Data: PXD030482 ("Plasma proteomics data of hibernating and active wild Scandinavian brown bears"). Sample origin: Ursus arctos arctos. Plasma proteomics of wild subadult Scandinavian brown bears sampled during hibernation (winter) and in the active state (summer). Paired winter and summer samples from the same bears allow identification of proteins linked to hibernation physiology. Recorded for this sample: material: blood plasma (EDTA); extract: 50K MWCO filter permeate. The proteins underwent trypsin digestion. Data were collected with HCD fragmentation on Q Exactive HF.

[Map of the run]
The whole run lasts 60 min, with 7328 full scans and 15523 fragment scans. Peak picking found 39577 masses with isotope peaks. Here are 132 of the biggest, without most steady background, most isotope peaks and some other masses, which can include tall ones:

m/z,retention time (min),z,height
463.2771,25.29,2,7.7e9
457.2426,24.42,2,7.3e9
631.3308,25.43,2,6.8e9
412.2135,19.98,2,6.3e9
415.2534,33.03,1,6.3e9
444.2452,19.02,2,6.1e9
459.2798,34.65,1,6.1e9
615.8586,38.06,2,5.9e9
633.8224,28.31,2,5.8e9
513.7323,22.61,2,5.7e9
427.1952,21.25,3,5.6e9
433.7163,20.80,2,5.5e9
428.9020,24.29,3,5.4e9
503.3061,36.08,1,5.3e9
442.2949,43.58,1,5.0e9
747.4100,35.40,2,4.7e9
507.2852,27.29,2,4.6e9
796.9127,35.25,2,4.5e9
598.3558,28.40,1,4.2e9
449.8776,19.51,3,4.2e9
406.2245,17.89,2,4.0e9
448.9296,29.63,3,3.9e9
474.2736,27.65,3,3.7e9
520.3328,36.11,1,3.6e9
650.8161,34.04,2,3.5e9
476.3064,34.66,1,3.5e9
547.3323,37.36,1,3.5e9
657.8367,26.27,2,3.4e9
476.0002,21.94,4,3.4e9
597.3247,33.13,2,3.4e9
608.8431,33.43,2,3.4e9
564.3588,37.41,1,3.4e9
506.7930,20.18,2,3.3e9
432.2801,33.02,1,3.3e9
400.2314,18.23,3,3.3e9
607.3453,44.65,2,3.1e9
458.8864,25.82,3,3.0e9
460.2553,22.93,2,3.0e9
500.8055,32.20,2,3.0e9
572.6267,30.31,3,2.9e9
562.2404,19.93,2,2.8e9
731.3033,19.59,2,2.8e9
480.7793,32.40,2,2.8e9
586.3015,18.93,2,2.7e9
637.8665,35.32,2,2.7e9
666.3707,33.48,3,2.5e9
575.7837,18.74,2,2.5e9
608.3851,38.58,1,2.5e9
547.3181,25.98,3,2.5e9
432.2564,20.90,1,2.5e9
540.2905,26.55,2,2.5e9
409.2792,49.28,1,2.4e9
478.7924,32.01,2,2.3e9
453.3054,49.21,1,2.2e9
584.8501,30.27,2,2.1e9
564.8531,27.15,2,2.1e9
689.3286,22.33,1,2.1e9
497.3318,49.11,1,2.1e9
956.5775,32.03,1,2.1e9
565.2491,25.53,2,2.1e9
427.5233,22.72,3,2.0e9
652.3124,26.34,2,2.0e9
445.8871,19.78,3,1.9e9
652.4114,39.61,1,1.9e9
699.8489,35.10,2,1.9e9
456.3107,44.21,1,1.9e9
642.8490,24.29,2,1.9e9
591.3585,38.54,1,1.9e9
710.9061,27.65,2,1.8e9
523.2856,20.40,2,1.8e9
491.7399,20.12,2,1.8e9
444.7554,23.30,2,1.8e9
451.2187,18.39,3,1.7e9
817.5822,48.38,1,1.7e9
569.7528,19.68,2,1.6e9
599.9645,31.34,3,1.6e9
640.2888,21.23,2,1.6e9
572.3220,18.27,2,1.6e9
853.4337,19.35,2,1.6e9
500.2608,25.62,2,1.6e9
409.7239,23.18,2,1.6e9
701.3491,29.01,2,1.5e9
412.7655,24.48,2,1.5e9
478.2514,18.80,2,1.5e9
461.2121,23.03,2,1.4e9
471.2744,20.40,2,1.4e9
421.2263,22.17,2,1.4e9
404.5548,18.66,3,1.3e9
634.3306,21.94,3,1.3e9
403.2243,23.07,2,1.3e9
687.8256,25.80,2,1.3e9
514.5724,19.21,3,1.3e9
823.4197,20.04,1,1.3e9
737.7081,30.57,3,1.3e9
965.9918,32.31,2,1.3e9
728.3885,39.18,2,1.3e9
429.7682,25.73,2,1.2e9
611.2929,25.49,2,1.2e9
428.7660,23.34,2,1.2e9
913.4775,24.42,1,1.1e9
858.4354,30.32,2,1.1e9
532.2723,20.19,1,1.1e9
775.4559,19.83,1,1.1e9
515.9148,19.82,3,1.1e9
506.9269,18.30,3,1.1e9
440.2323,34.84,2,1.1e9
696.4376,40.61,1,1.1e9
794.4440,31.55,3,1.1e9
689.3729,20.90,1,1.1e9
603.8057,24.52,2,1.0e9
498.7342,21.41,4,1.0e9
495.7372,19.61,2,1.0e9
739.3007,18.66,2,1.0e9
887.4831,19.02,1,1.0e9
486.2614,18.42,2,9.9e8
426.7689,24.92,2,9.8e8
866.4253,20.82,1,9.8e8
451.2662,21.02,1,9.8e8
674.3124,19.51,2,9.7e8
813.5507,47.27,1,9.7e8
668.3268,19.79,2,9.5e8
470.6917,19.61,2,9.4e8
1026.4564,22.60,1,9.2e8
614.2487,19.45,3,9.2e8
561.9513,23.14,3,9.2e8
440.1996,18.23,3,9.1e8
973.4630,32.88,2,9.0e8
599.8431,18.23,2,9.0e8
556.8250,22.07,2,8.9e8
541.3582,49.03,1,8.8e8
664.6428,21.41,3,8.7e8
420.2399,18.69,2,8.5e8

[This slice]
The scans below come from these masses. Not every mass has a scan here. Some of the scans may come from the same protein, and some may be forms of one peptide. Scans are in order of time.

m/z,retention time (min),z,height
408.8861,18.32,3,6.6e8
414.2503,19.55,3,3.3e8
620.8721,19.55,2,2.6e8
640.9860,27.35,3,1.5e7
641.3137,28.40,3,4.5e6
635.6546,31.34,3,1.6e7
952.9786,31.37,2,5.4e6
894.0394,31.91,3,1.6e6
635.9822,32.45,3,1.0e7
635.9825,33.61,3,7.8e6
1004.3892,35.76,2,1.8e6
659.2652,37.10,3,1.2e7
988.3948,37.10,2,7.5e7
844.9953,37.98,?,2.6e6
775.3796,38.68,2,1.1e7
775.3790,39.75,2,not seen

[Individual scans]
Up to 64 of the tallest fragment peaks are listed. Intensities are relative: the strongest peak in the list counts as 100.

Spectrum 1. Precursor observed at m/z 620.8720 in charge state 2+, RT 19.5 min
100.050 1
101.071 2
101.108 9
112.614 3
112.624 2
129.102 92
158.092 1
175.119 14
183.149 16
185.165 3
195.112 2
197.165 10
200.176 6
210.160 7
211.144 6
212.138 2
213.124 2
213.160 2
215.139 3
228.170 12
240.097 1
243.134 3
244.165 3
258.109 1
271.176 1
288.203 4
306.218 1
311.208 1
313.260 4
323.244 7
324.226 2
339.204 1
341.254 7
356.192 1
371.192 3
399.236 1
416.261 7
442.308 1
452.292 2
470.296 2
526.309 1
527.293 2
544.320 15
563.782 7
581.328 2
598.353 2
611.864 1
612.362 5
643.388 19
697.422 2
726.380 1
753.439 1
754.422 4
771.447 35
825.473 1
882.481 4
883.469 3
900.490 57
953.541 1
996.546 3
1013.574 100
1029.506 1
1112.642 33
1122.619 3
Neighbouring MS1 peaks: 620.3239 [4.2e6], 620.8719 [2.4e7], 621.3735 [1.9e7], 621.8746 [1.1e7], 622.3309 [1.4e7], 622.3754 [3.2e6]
Leading candidate: KVIEQVQQIR
Chance of being right: 99%
Source protein: Fibrinogen alpha chain (A0A452RFM8, Ursus americanus)
Peaks accounted for: {"1013.574": "y8", "900.490": "y7", "771.447": "y6", "1112.642": "y9", "643.388": "y5", "544.320": "y4", "175.119": "y1", "228.170": "b2", "101.108": "a1", "210.160": "b2-H2O", "323.244": "b3-H2O", "341.254": "b3", "416.261": "y3", "211.144": "b2-NH3", "200.176": "a2", "612.362": "parent-NH3++", "313.260": "a3", "754.422": "y6-NH3", "882.481": "y7-H2O", "288.203": "y2", "996.546": "y8-NH3", "371.192": "int. IEQ", "185.165": "int. VI-CO", "883.469": "y7-NH3", "243.134": "int. IE", "215.139": "int. IE-CO", "697.422": "b6", "527.293": "y4-NH3", "470.296": "b4", "213.160": "int. VI", "598.353": "b5", "101.071": "imm(Q)", "324.226": "b3-NH3", "581.328": "b5-NH3", "158.092": "y1-NH3", "258.109": "int. EQ", "526.309": "y4-H2O", "356.192": "int. QVQ", "611.864": "parent-H2O++", "240.097": "int. EQ-H2O", "399.236": "y3-NH3", "271.176": "y2-NH3", "953.541": "b8"}

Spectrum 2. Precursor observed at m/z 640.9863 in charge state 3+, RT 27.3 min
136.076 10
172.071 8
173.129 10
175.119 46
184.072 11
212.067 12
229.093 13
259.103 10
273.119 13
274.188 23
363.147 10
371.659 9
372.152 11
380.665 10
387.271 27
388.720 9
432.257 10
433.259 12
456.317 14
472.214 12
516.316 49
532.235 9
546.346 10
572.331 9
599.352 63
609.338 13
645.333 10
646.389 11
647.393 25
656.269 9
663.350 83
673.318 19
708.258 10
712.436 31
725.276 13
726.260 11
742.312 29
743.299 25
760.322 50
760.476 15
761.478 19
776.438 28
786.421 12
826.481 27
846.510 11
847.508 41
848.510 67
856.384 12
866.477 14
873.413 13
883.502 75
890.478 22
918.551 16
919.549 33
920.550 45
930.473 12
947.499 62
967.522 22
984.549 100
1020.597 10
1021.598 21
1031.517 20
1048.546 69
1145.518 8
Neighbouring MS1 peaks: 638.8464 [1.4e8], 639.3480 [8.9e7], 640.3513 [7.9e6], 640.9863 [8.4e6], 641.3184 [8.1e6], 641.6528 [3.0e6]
Leading candidate: NNKDSNSLTGNIM[+15.9949]EIVR
Chance of being right: 99%
Source protein: Fibrinogen alpha chain (A0A452RFM8, Ursus americanus)
Peaks accounted for: {"984.549": "y9-CH4SO", "663.350": "y5", "883.502": "y8-CH4SO", "1048.546": "y9", "599.352": "y5-CH4SO", "947.499": "y8", "760.322": "b7", "516.316": "y4", "175.119": "y1", "712.436": "y6-CH4SO", "742.312": "b7-H2O", "776.438": "y6", "826.481": "y7-CH4SO", "387.271": "y3", "743.299": "b7-NH3", "274.188": "y2", "890.478": "y7", "1031.517": "y9-NH3", "229.093": "b2", "873.413": "b8", "273.119": "int. TGN", "930.473": "y8-NH3", "212.067": "b2-NH3", "856.384": "b8-NH3", "472.214": "b4", "372.152": "b7-NH3++", "380.665": "b7++", "645.333": "y5-H2O", "656.269": "b6-NH3", "371.659": "b7-H2O++", "388.720": "y6++", "172.071": "int. GN", "1145.518": "b11"}

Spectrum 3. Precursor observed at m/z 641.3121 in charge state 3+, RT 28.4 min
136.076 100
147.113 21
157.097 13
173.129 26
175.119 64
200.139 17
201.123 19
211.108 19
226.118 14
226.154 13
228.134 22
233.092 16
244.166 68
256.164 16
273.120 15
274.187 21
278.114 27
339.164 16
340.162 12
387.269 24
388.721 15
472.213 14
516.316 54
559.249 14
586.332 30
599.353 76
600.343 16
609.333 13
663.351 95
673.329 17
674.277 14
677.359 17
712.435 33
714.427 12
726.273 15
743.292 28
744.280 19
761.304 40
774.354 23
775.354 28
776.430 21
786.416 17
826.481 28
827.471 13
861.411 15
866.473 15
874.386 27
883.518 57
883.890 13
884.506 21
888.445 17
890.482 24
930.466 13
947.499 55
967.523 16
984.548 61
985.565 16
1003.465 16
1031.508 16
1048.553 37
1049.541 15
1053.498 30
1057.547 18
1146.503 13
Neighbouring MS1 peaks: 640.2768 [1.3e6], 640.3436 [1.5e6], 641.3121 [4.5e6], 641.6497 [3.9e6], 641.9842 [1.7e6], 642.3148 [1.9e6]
Compared with scan 2, this peptide measures about 0.98 Da heavier. The peaks in common include that scan's y3, y4, y5, y6, y6++, y7, y8 and y9. Shifted by that mass: that scan's b7 to 761.304, b8 to 874.386, b11 to 1146.503.
Leading candidate: NNKDSN[+0.9840]SLTGNIM[+15.9949]EIVR
Chance of being right: 90%
Source protein: Fibrinogen alpha chain (A0A452RFM8, Ursus americanus)
Peaks accounted for: {"663.351": "y5", "599.353": "y5-CH4SO", "175.119": "y1", "984.548": "y9-CH4SO", "947.499": "y8", "516.316": "y4", "761.304": "b7", "1048.553": "y9", "712.435": "y6-CH4SO", "743.292": "b7-H2O", "826.481": "y7-CH4SO", "874.386": "b8", "387.269": "y3", "890.482": "y7", "274.187": "y2", "776.430": "y6", "744.280": "b7-NH3", "673.329": "y12-H2O++", "1031.508": "y9-NH3", "388.721": "y6++", "273.120": "int. TGN", "559.249": "b5", "674.277": "b6", "472.213": "b4", "930.466": "y8-NH3", "1146.503": "b11", "340.162": "b3-NH3"}

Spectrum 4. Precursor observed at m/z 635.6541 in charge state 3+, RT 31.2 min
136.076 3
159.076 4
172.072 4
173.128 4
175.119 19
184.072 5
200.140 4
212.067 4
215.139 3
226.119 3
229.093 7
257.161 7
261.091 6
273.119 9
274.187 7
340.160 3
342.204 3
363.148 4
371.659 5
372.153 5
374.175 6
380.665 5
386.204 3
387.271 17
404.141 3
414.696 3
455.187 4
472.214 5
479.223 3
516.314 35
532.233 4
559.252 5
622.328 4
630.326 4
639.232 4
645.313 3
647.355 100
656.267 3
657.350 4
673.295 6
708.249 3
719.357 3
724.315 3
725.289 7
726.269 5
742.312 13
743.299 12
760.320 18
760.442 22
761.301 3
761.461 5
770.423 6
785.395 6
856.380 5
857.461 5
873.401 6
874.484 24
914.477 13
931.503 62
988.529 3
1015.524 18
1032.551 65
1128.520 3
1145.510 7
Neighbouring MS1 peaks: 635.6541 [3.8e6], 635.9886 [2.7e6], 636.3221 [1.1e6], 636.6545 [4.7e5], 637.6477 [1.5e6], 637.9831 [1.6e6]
Relative to scan 2, this peptide measures about 16.00 Da lighter. Shared peaks include scan 2's b7, b7++, b8, b11, y1, y2, y3 and y4. Shifted by that mass: scan 2's y5 to 647.355, y6 to 760.442, y7 to 874.484, y8 to 931.503, y9 to 1032.551.
Leading candidate: NNKDSNSLTGNIMEIVR
Chance of being right: 99%
Source protein: Fibrinogen alpha chain (A0A452RFM8, Ursus americanus)
Peaks accounted for: {"647.355": "y5", "1032.551": "y9", "931.503": "y8", "516.314": "y4", "874.484": "y7", "760.442": "y6", "175.119": "y1", "760.320": "b7", "1015.524": "y9-NH3", "387.271": "y3", "742.312": "b7-H2O", "914.477": "y8-NH3", "743.299": "b7-NH3", "273.119": "int. TGN", "1145.510": "b11", "229.093": "b2", "257.161": "y2-NH3", "274.187": "y2", "673.295": "b6", "873.401": "b8", "261.091": "int. ME", "374.175": "int. IME", "371.659": "b7-H2O++", "372.153": "b7-NH3++", "472.214": "b4", "856.380": "b8-NH3", "857.461": "y7-NH3", "380.665": "b7++", "559.252": "b5", "159.076": "int. TG", "212.067": "b2-NH3", "172.072": "int. GN", "455.187": "b4-NH3", "630.326": "y5-NH3", "479.223": "b9-NH3++", "342.204": "int. EIV", "340.160": "b3-NH3", "656.267": "b6-NH3", "404.141": "int. DSNS", "215.139": "int. LT", "386.204": "int. LTGN"}

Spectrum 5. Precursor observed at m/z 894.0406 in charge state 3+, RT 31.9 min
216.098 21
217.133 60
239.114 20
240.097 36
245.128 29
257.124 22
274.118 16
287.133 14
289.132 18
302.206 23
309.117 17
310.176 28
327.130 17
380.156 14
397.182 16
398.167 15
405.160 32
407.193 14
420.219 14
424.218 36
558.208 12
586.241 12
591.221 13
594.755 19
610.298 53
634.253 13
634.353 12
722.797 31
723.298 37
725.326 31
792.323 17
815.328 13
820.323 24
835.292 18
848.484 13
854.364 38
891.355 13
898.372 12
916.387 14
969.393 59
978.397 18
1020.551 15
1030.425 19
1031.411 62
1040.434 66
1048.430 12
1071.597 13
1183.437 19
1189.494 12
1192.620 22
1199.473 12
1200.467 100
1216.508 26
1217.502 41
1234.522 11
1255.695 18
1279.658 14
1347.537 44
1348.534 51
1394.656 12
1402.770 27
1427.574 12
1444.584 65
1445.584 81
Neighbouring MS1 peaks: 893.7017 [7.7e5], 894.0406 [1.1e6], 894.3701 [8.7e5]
Leading candidate: QQSAC[+57.0215]KETDWPFC[+57.0215]ADEDWNYK as its M+2 isotope
Chance of being right: 99%
Source protein: Fibrinogen alpha chain (A0A452RFM8, Ursus americanus)
Peaks accounted for: {"1200.467": "y9", "1445.584": "y11 M+1", "1040.434": "y8", "1444.584": "y11", "1031.411": "b9-NH3", "217.133": "int. PF-CO", "969.393": "y7", "610.298": "y4", "1348.534": "y10 M+1", "1347.537": "y10", "1217.502": "b10-NH3", "854.364": "y6", "723.298": "y11++ M+1", "240.097": "b2-NH3", "424.218": "y3", "405.160": "int. PFC[+57.0215]", "722.797": "y11++", "725.326": "y5", "245.128": "int. PF", "310.176": "y2", "1216.508": "b10-H2O", "257.124": "b2", "216.098": "int. QS", "239.114": "b2-H2O", "1183.437": "y9-NH3", "1030.425": "b9-H2O", "289.132": "int. C[+57.0215]K", "327.130": "b3-NH3", "397.182": "b4-H2O", "398.167": "b4-NH3", "287.133": "int. QSA", "916.387": "b8-NH3", "407.193": "y3-NH3", "815.328": "b7-NH3", "591.221": "int. PFC[+57.0215]AD", "1427.574": "y11-NH3", "1048.430": "b9", "1234.522": "b10"}

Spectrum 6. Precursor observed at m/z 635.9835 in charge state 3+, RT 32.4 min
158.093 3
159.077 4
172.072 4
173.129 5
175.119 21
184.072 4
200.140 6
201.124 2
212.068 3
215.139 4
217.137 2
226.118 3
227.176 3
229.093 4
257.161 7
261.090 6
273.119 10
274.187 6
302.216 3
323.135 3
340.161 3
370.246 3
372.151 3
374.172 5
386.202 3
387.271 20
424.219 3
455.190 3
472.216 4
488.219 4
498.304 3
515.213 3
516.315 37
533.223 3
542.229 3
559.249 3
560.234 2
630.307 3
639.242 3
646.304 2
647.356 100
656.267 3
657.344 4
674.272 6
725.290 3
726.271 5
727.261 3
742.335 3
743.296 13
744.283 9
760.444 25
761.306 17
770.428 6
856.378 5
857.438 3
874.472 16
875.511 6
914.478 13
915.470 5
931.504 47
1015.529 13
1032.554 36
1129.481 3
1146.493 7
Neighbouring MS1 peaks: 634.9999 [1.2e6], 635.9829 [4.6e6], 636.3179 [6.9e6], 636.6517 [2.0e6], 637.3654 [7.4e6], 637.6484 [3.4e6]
Compared with scan 4, the neutral mass is about 0.99 Da heavier. The peaks in common include that scan's y2, y3, y4, y5, y6, y7, y8 and y9. Shifted by that mass: scan 4's b6 to 674.272, b7 to 761.306, b11 to 1146.493.
Leading candidate: NNKDSN[+0.9840]SLTGNIMEIVR
Chance of being right: 95%
Source protein: Fibrinogen alpha chain (A0A452RFM8, Ursus americanus)
Peaks accounted for: {"647.356": "y5", "931.504": "y8", "516.315": "y4", "1032.554": "y9", "760.444": "y6", "175.119": "y1", "387.271": "y3", "761.306": "b7", "874.472": "y7", "743.296": "b7-H2O", "1015.529": "y9-NH3", "914.478": "y8-NH3", "273.119": "int. TGN", "744.283": "b7-NH3", "1146.493": "b11", "257.161": "y2-NH3", "674.272": "b6", "261.090": "int. ME", "274.187": "y2", "374.172": "int. IME", "856.378": "b8-H2O", "173.129": "int. SL-CO", "488.219": "b9++", "159.077": "int. TG", "472.216": "b4", "172.072": "int. GN", "215.139": "int. LT", "229.093": "b2", "630.307": "b12++", "542.229": "b5-NH3", "1129.481": "b11-NH3", "372.151": "b7-H2O++", "340.161": "b3-NH3", "158.093": "y1-NH3", "559.249": "b5", "212.068": "b2-NH3", "498.304": "y4-H2O", "455.190": "b4-NH3", "386.202": "int. LTGN", "370.246": "y3-NH3", "656.267": "b6-H2O", "201.124": "int. SL"}

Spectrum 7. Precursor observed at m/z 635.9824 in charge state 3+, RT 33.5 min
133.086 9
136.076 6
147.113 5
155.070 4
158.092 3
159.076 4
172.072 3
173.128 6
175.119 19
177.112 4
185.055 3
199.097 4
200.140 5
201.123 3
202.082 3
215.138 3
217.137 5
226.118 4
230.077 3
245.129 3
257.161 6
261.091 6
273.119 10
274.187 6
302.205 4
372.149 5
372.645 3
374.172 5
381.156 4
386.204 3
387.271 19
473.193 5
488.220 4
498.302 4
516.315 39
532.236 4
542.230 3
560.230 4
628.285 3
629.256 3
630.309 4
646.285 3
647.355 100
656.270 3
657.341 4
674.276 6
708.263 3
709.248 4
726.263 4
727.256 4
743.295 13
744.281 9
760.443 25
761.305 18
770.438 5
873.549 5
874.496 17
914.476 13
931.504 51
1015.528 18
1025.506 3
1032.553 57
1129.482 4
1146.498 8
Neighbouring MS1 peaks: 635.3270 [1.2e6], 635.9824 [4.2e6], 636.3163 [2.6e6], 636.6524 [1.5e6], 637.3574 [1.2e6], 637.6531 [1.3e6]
The same precursor as scan 6. A modification may sit on another residue here, which would move the fragments between the two sites. Recurring here: scan 6's y1, y2, y3, y4, y5, y6, y8 and y9.
Leading candidate: NN[+0.9840]KDSNSLTGNIMEIVR
Chance of being right: 55%
Other candidates: N[+0.9840]NKDSNSLTGNIMEIVR 45%
The peaks do not settle the modification site.
Source protein: Fibrinogen alpha chain (A0A452RFM8, Ursus americanus)
Peaks accounted for, assuming the first: {"647.355": "y5", "1032.553": "y9", "931.504": "y8", "516.315": "y4", "760.443": "y6", "387.271": "y3", "175.119": "y1", "761.305": "b7", "1015.528": "y9-NH3", "914.476": "y8-NH3", "743.295": "b7-H2O", "273.119": "int. TGN", "744.281": "b7-NH3", "1146.498": "b11", "674.276": "b6", "274.187": "y2", "173.128": "int. SL-CO", "261.091": "int. ME", "257.161": "y2-NH3", "374.172": "int. IME", "473.193": "b4", "372.149": "b7-H2O++", "560.230": "b5", "159.076": "int. TG", "488.220": "b9++", "532.236": "a5", "381.156": "b7++", "1129.482": "b11-NH3", "498.302": "y4-H2O", "172.072": "int. GN", "230.077": "b2", "542.230": "b5-H2O", "158.092": "y1-NH3", "202.082": "a2", "215.138": "int. LT", "372.645": "b7-NH3++", "386.204": "int. LTGN", "656.270": "b6-H2O", "201.123": "int. SL"}

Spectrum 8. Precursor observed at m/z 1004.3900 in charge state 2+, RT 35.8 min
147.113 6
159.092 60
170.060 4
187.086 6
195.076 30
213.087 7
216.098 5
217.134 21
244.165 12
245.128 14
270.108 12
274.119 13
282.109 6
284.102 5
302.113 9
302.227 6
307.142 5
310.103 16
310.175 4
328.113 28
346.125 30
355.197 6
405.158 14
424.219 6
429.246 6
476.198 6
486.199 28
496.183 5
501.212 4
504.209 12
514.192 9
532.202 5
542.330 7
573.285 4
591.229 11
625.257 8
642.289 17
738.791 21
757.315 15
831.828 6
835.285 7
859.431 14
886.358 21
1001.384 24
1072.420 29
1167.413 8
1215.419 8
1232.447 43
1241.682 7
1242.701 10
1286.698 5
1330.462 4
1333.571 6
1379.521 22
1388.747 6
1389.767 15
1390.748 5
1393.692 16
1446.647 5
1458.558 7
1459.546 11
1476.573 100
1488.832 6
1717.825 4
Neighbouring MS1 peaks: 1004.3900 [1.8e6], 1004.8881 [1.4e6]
Leading candidate: ETDWPFC[+57.0215]ADEDW[+31.9898]NYK
Chance of being right: 90%
Source protein: Fibrinogen alpha chain (A0A452RFM8, Ursus americanus)
Peaks accounted for: {"1476.573": "y11", "159.092": "imm(W)", "1232.447": "y9", "346.125": "b3", "1072.420": "y8", "328.113": "b3-H2O", "1001.384": "y7", "1379.521": "y10", "886.358": "y6", "738.791": "y11++", "217.134": "int. PF-CO", "642.289": "y4", "757.315": "y5", "405.158": "int. PFC[+57.0215]", "245.128": "int. PF", "274.119": "int. DW-CO", "504.209": "a4", "1459.546": "y11-NH3", "302.113": "int. DW", "514.192": "b4-H2O", "625.257": "y4-NH3", "1215.419": "y9-NH3", "213.087": "b2-H2O", "1458.558": "y11-H2O", "831.828": "y12++", "147.113": "y1", "424.219": "y3", "476.198": "int. PFC[+57.0215]A", "532.202": "b4", "496.183": "int. W[+31.9898]NY", "310.175": "y2"}

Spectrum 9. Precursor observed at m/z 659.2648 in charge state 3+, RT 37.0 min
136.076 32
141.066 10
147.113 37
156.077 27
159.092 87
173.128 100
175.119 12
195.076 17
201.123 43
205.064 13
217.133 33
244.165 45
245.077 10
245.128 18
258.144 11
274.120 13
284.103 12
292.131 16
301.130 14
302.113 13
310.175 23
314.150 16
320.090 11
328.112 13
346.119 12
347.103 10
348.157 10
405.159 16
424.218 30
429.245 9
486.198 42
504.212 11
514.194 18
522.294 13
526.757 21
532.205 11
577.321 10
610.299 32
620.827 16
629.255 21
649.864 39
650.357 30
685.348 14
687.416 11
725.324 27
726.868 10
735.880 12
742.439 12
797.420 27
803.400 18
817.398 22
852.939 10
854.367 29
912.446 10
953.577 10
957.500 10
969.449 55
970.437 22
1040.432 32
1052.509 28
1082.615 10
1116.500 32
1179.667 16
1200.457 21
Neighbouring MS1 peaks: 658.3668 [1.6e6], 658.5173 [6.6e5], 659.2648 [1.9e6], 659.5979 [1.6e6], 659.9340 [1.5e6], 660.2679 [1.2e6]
Compared with scan 8, this peptide measures about 31.99 Da lighter. Recurring here: that scan's b3, b4, y1, y2 and y3. Moved by the same mass: that scan's y4 to 610.299, y5 to 725.324, y6 to 854.367, y8 to 1040.432, y9 to 1200.457.
Leading candidate: ETDWPFC[+57.0215]ADEDWNYK
Chance of being right: 99%
Source protein: Fibrinogen alpha chain (A0A452RFM8, Ursus americanus)
Peaks accounted for: {"159.092": "imm(W)", "147.113": "y1", "136.076": "imm(Y)", "610.299": "y4", "1040.432": "y8", "424.218": "y3", "854.367": "y6", "725.324": "y5", "310.175": "y2", "1200.457": "y9", "629.255": "b5", "514.194": "b4-H2O", "405.159": "int. PFC[+57.0215]", "328.112": "b3-H2O", "346.119": "b3", "532.205": "b4", "347.103": "int. C[+57.0215]AD"}

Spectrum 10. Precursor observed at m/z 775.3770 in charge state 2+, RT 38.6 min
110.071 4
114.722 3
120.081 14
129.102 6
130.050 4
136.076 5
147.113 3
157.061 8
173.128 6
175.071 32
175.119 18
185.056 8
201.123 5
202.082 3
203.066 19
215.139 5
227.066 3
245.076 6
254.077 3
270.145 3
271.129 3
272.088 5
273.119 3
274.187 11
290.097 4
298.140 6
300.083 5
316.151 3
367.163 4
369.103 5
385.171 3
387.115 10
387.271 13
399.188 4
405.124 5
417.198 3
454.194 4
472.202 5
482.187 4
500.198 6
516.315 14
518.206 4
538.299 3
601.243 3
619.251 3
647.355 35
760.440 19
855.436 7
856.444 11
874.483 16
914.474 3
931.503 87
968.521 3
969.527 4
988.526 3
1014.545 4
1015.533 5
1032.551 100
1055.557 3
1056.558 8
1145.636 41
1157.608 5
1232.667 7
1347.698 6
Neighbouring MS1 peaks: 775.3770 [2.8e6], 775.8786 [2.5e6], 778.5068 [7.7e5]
Against scan 6, this peptide measures about 356.19 Da lighter. The peaks in common include scan 6's y2, y3, y4, y5, y6, y7, y8 and y9. Moved by the same mass: that scan's b5 to 203.066 (b2 here), b7 to 405.124 (b4 here).
Leading candidate: DSN[+0.9840]SLTGNIMEIVR
Chance of being right: 99%
Source protein: Fibrinogen alpha chain (A0A452RFM8, Ursus americanus)
Peaks accounted for: {"1032.551": "y9", "931.503": "y8", "1145.636": "y10", "647.355": "y5", "175.071": "a2", "203.066": "b2", "760.440": "y6", "175.119": "y1", "874.483": "y7", "516.315": "y4", "387.271": "y3", "274.187": "y2", "387.115": "b4-H2O", "185.056": "b2-H2O", "1232.667": "y11", "173.128": "int. SL-CO", "500.198": "b5-H2O", "298.140": "int. N[+0.9840]SL-H2O", "1347.698": "y12", "405.124": "b4", "300.083": "b3-H2O", "215.139": "int. LT", "1015.533": "y9-NH3", "201.123": "int. SL", "290.097": "a3", "518.206": "b5", "1014.545": "y9-H2O", "417.198": "int. N[+0.9840]SLT", "316.151": "int. N[+0.9840]SL", "601.243": "b6-H2O", "914.474": "y8-NH3", "273.119": "int. TGN", "619.251": "b6"}

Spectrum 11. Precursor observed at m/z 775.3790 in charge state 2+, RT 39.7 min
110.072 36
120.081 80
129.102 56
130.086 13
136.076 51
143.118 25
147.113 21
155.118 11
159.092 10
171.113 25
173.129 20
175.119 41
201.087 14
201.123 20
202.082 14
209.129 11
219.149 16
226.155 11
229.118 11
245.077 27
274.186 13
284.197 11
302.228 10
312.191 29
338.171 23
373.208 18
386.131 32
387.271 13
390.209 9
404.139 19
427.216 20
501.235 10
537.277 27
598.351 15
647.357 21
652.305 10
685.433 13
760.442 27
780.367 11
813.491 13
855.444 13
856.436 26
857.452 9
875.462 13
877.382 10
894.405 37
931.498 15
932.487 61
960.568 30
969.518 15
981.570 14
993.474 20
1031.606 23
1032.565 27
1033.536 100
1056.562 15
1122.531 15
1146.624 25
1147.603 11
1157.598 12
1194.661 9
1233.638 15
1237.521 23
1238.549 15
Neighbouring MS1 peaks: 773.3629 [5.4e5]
Same precursor as scan 10. A modification may sit on another residue here, which would move the fragments between the two sites. The peaks in common include that scan's y1, y2, y3, y5 and y6.
Leading candidate: DSNSLTGN[+0.9840]IMEIVR
Chance of being right: 98%
Source protein: Fibrinogen alpha chain (A0A452RFM8, Ursus americanus)
Peaks accounted for: {"1033.536": "y9", "932.487": "y8", "175.119": "y1", "386.131": "b4-H2O", "760.442": "y6", "1146.624": "y10", "647.357": "y5", "404.139": "b4", "1233.638": "y11", "387.271": "y3", "875.462": "y7", "274.186": "y2", "857.452": "y7-H2O"}

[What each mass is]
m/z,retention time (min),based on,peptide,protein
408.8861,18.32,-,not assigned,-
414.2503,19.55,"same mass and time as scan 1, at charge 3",KVIEQVQQIR,Fibrinogen alpha chain (A0A452RFM8)
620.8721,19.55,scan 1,KVIEQVQQIR,Fibrinogen alpha chain (A0A452RFM8)
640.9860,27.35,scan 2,NNKDSNSLTGNIM[+15.9949]EIVR,Fibrinogen alpha chain (A0A452RFM8)
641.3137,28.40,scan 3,NNKDSN[+0.9840]SLTGNIM[+15.9949]EIVR,Fibrinogen alpha chain (A0A452RFM8)
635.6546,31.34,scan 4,NNKDSNSLTGNIMEIVR,Fibrinogen alpha chain (A0A452RFM8)
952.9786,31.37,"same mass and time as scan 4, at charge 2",NNKDSNSLTGNIMEIVR,Fibrinogen alpha chain (A0A452RFM8)
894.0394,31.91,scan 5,QQSAC[+57.0215]KETDWPFC[+57.0215]ADEDWNYK as its M+2 isotope,Fibrinogen alpha chain (A0A452RFM8)
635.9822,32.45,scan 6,NNKDSN[+0.9840]SLTGNIMEIVR,Fibrinogen alpha chain (A0A452RFM8)
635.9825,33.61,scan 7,NN[+0.9840]KDSNSLTGNIMEIVR (site uncertain),Fibrinogen alpha chain (A0A452RFM8)
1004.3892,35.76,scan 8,ETDWPFC[+57.0215]ADEDW[+31.9898]NYK,Fibrinogen alpha chain (A0A452RFM8)
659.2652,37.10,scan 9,ETDWPFC[+57.0215]ADEDWNYK,Fibrinogen alpha chain (A0A452RFM8)
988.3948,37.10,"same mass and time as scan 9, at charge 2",ETDWPFC[+57.0215]ADEDWNYK,Fibrinogen alpha chain (A0A452RFM8)
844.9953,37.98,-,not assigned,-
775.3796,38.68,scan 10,DSN[+0.9840]SLTGNIMEIVR,Fibrinogen alpha chain (A0A452RFM8)
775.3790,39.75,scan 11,DSNSLTGN[+0.9840]IMEIVR,Fibrinogen alpha chain (A0A452RFM8)

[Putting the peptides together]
- Scans 1, 2, 3, 4, 5, 6, 7, 8, 9, 10 and 11: 5 peptides of Fibrinogen alpha chain (A0A452RFM8, Ursus americanus). These scans cover residues 43-63, 98-114 and 144-153 of its 1064 residues.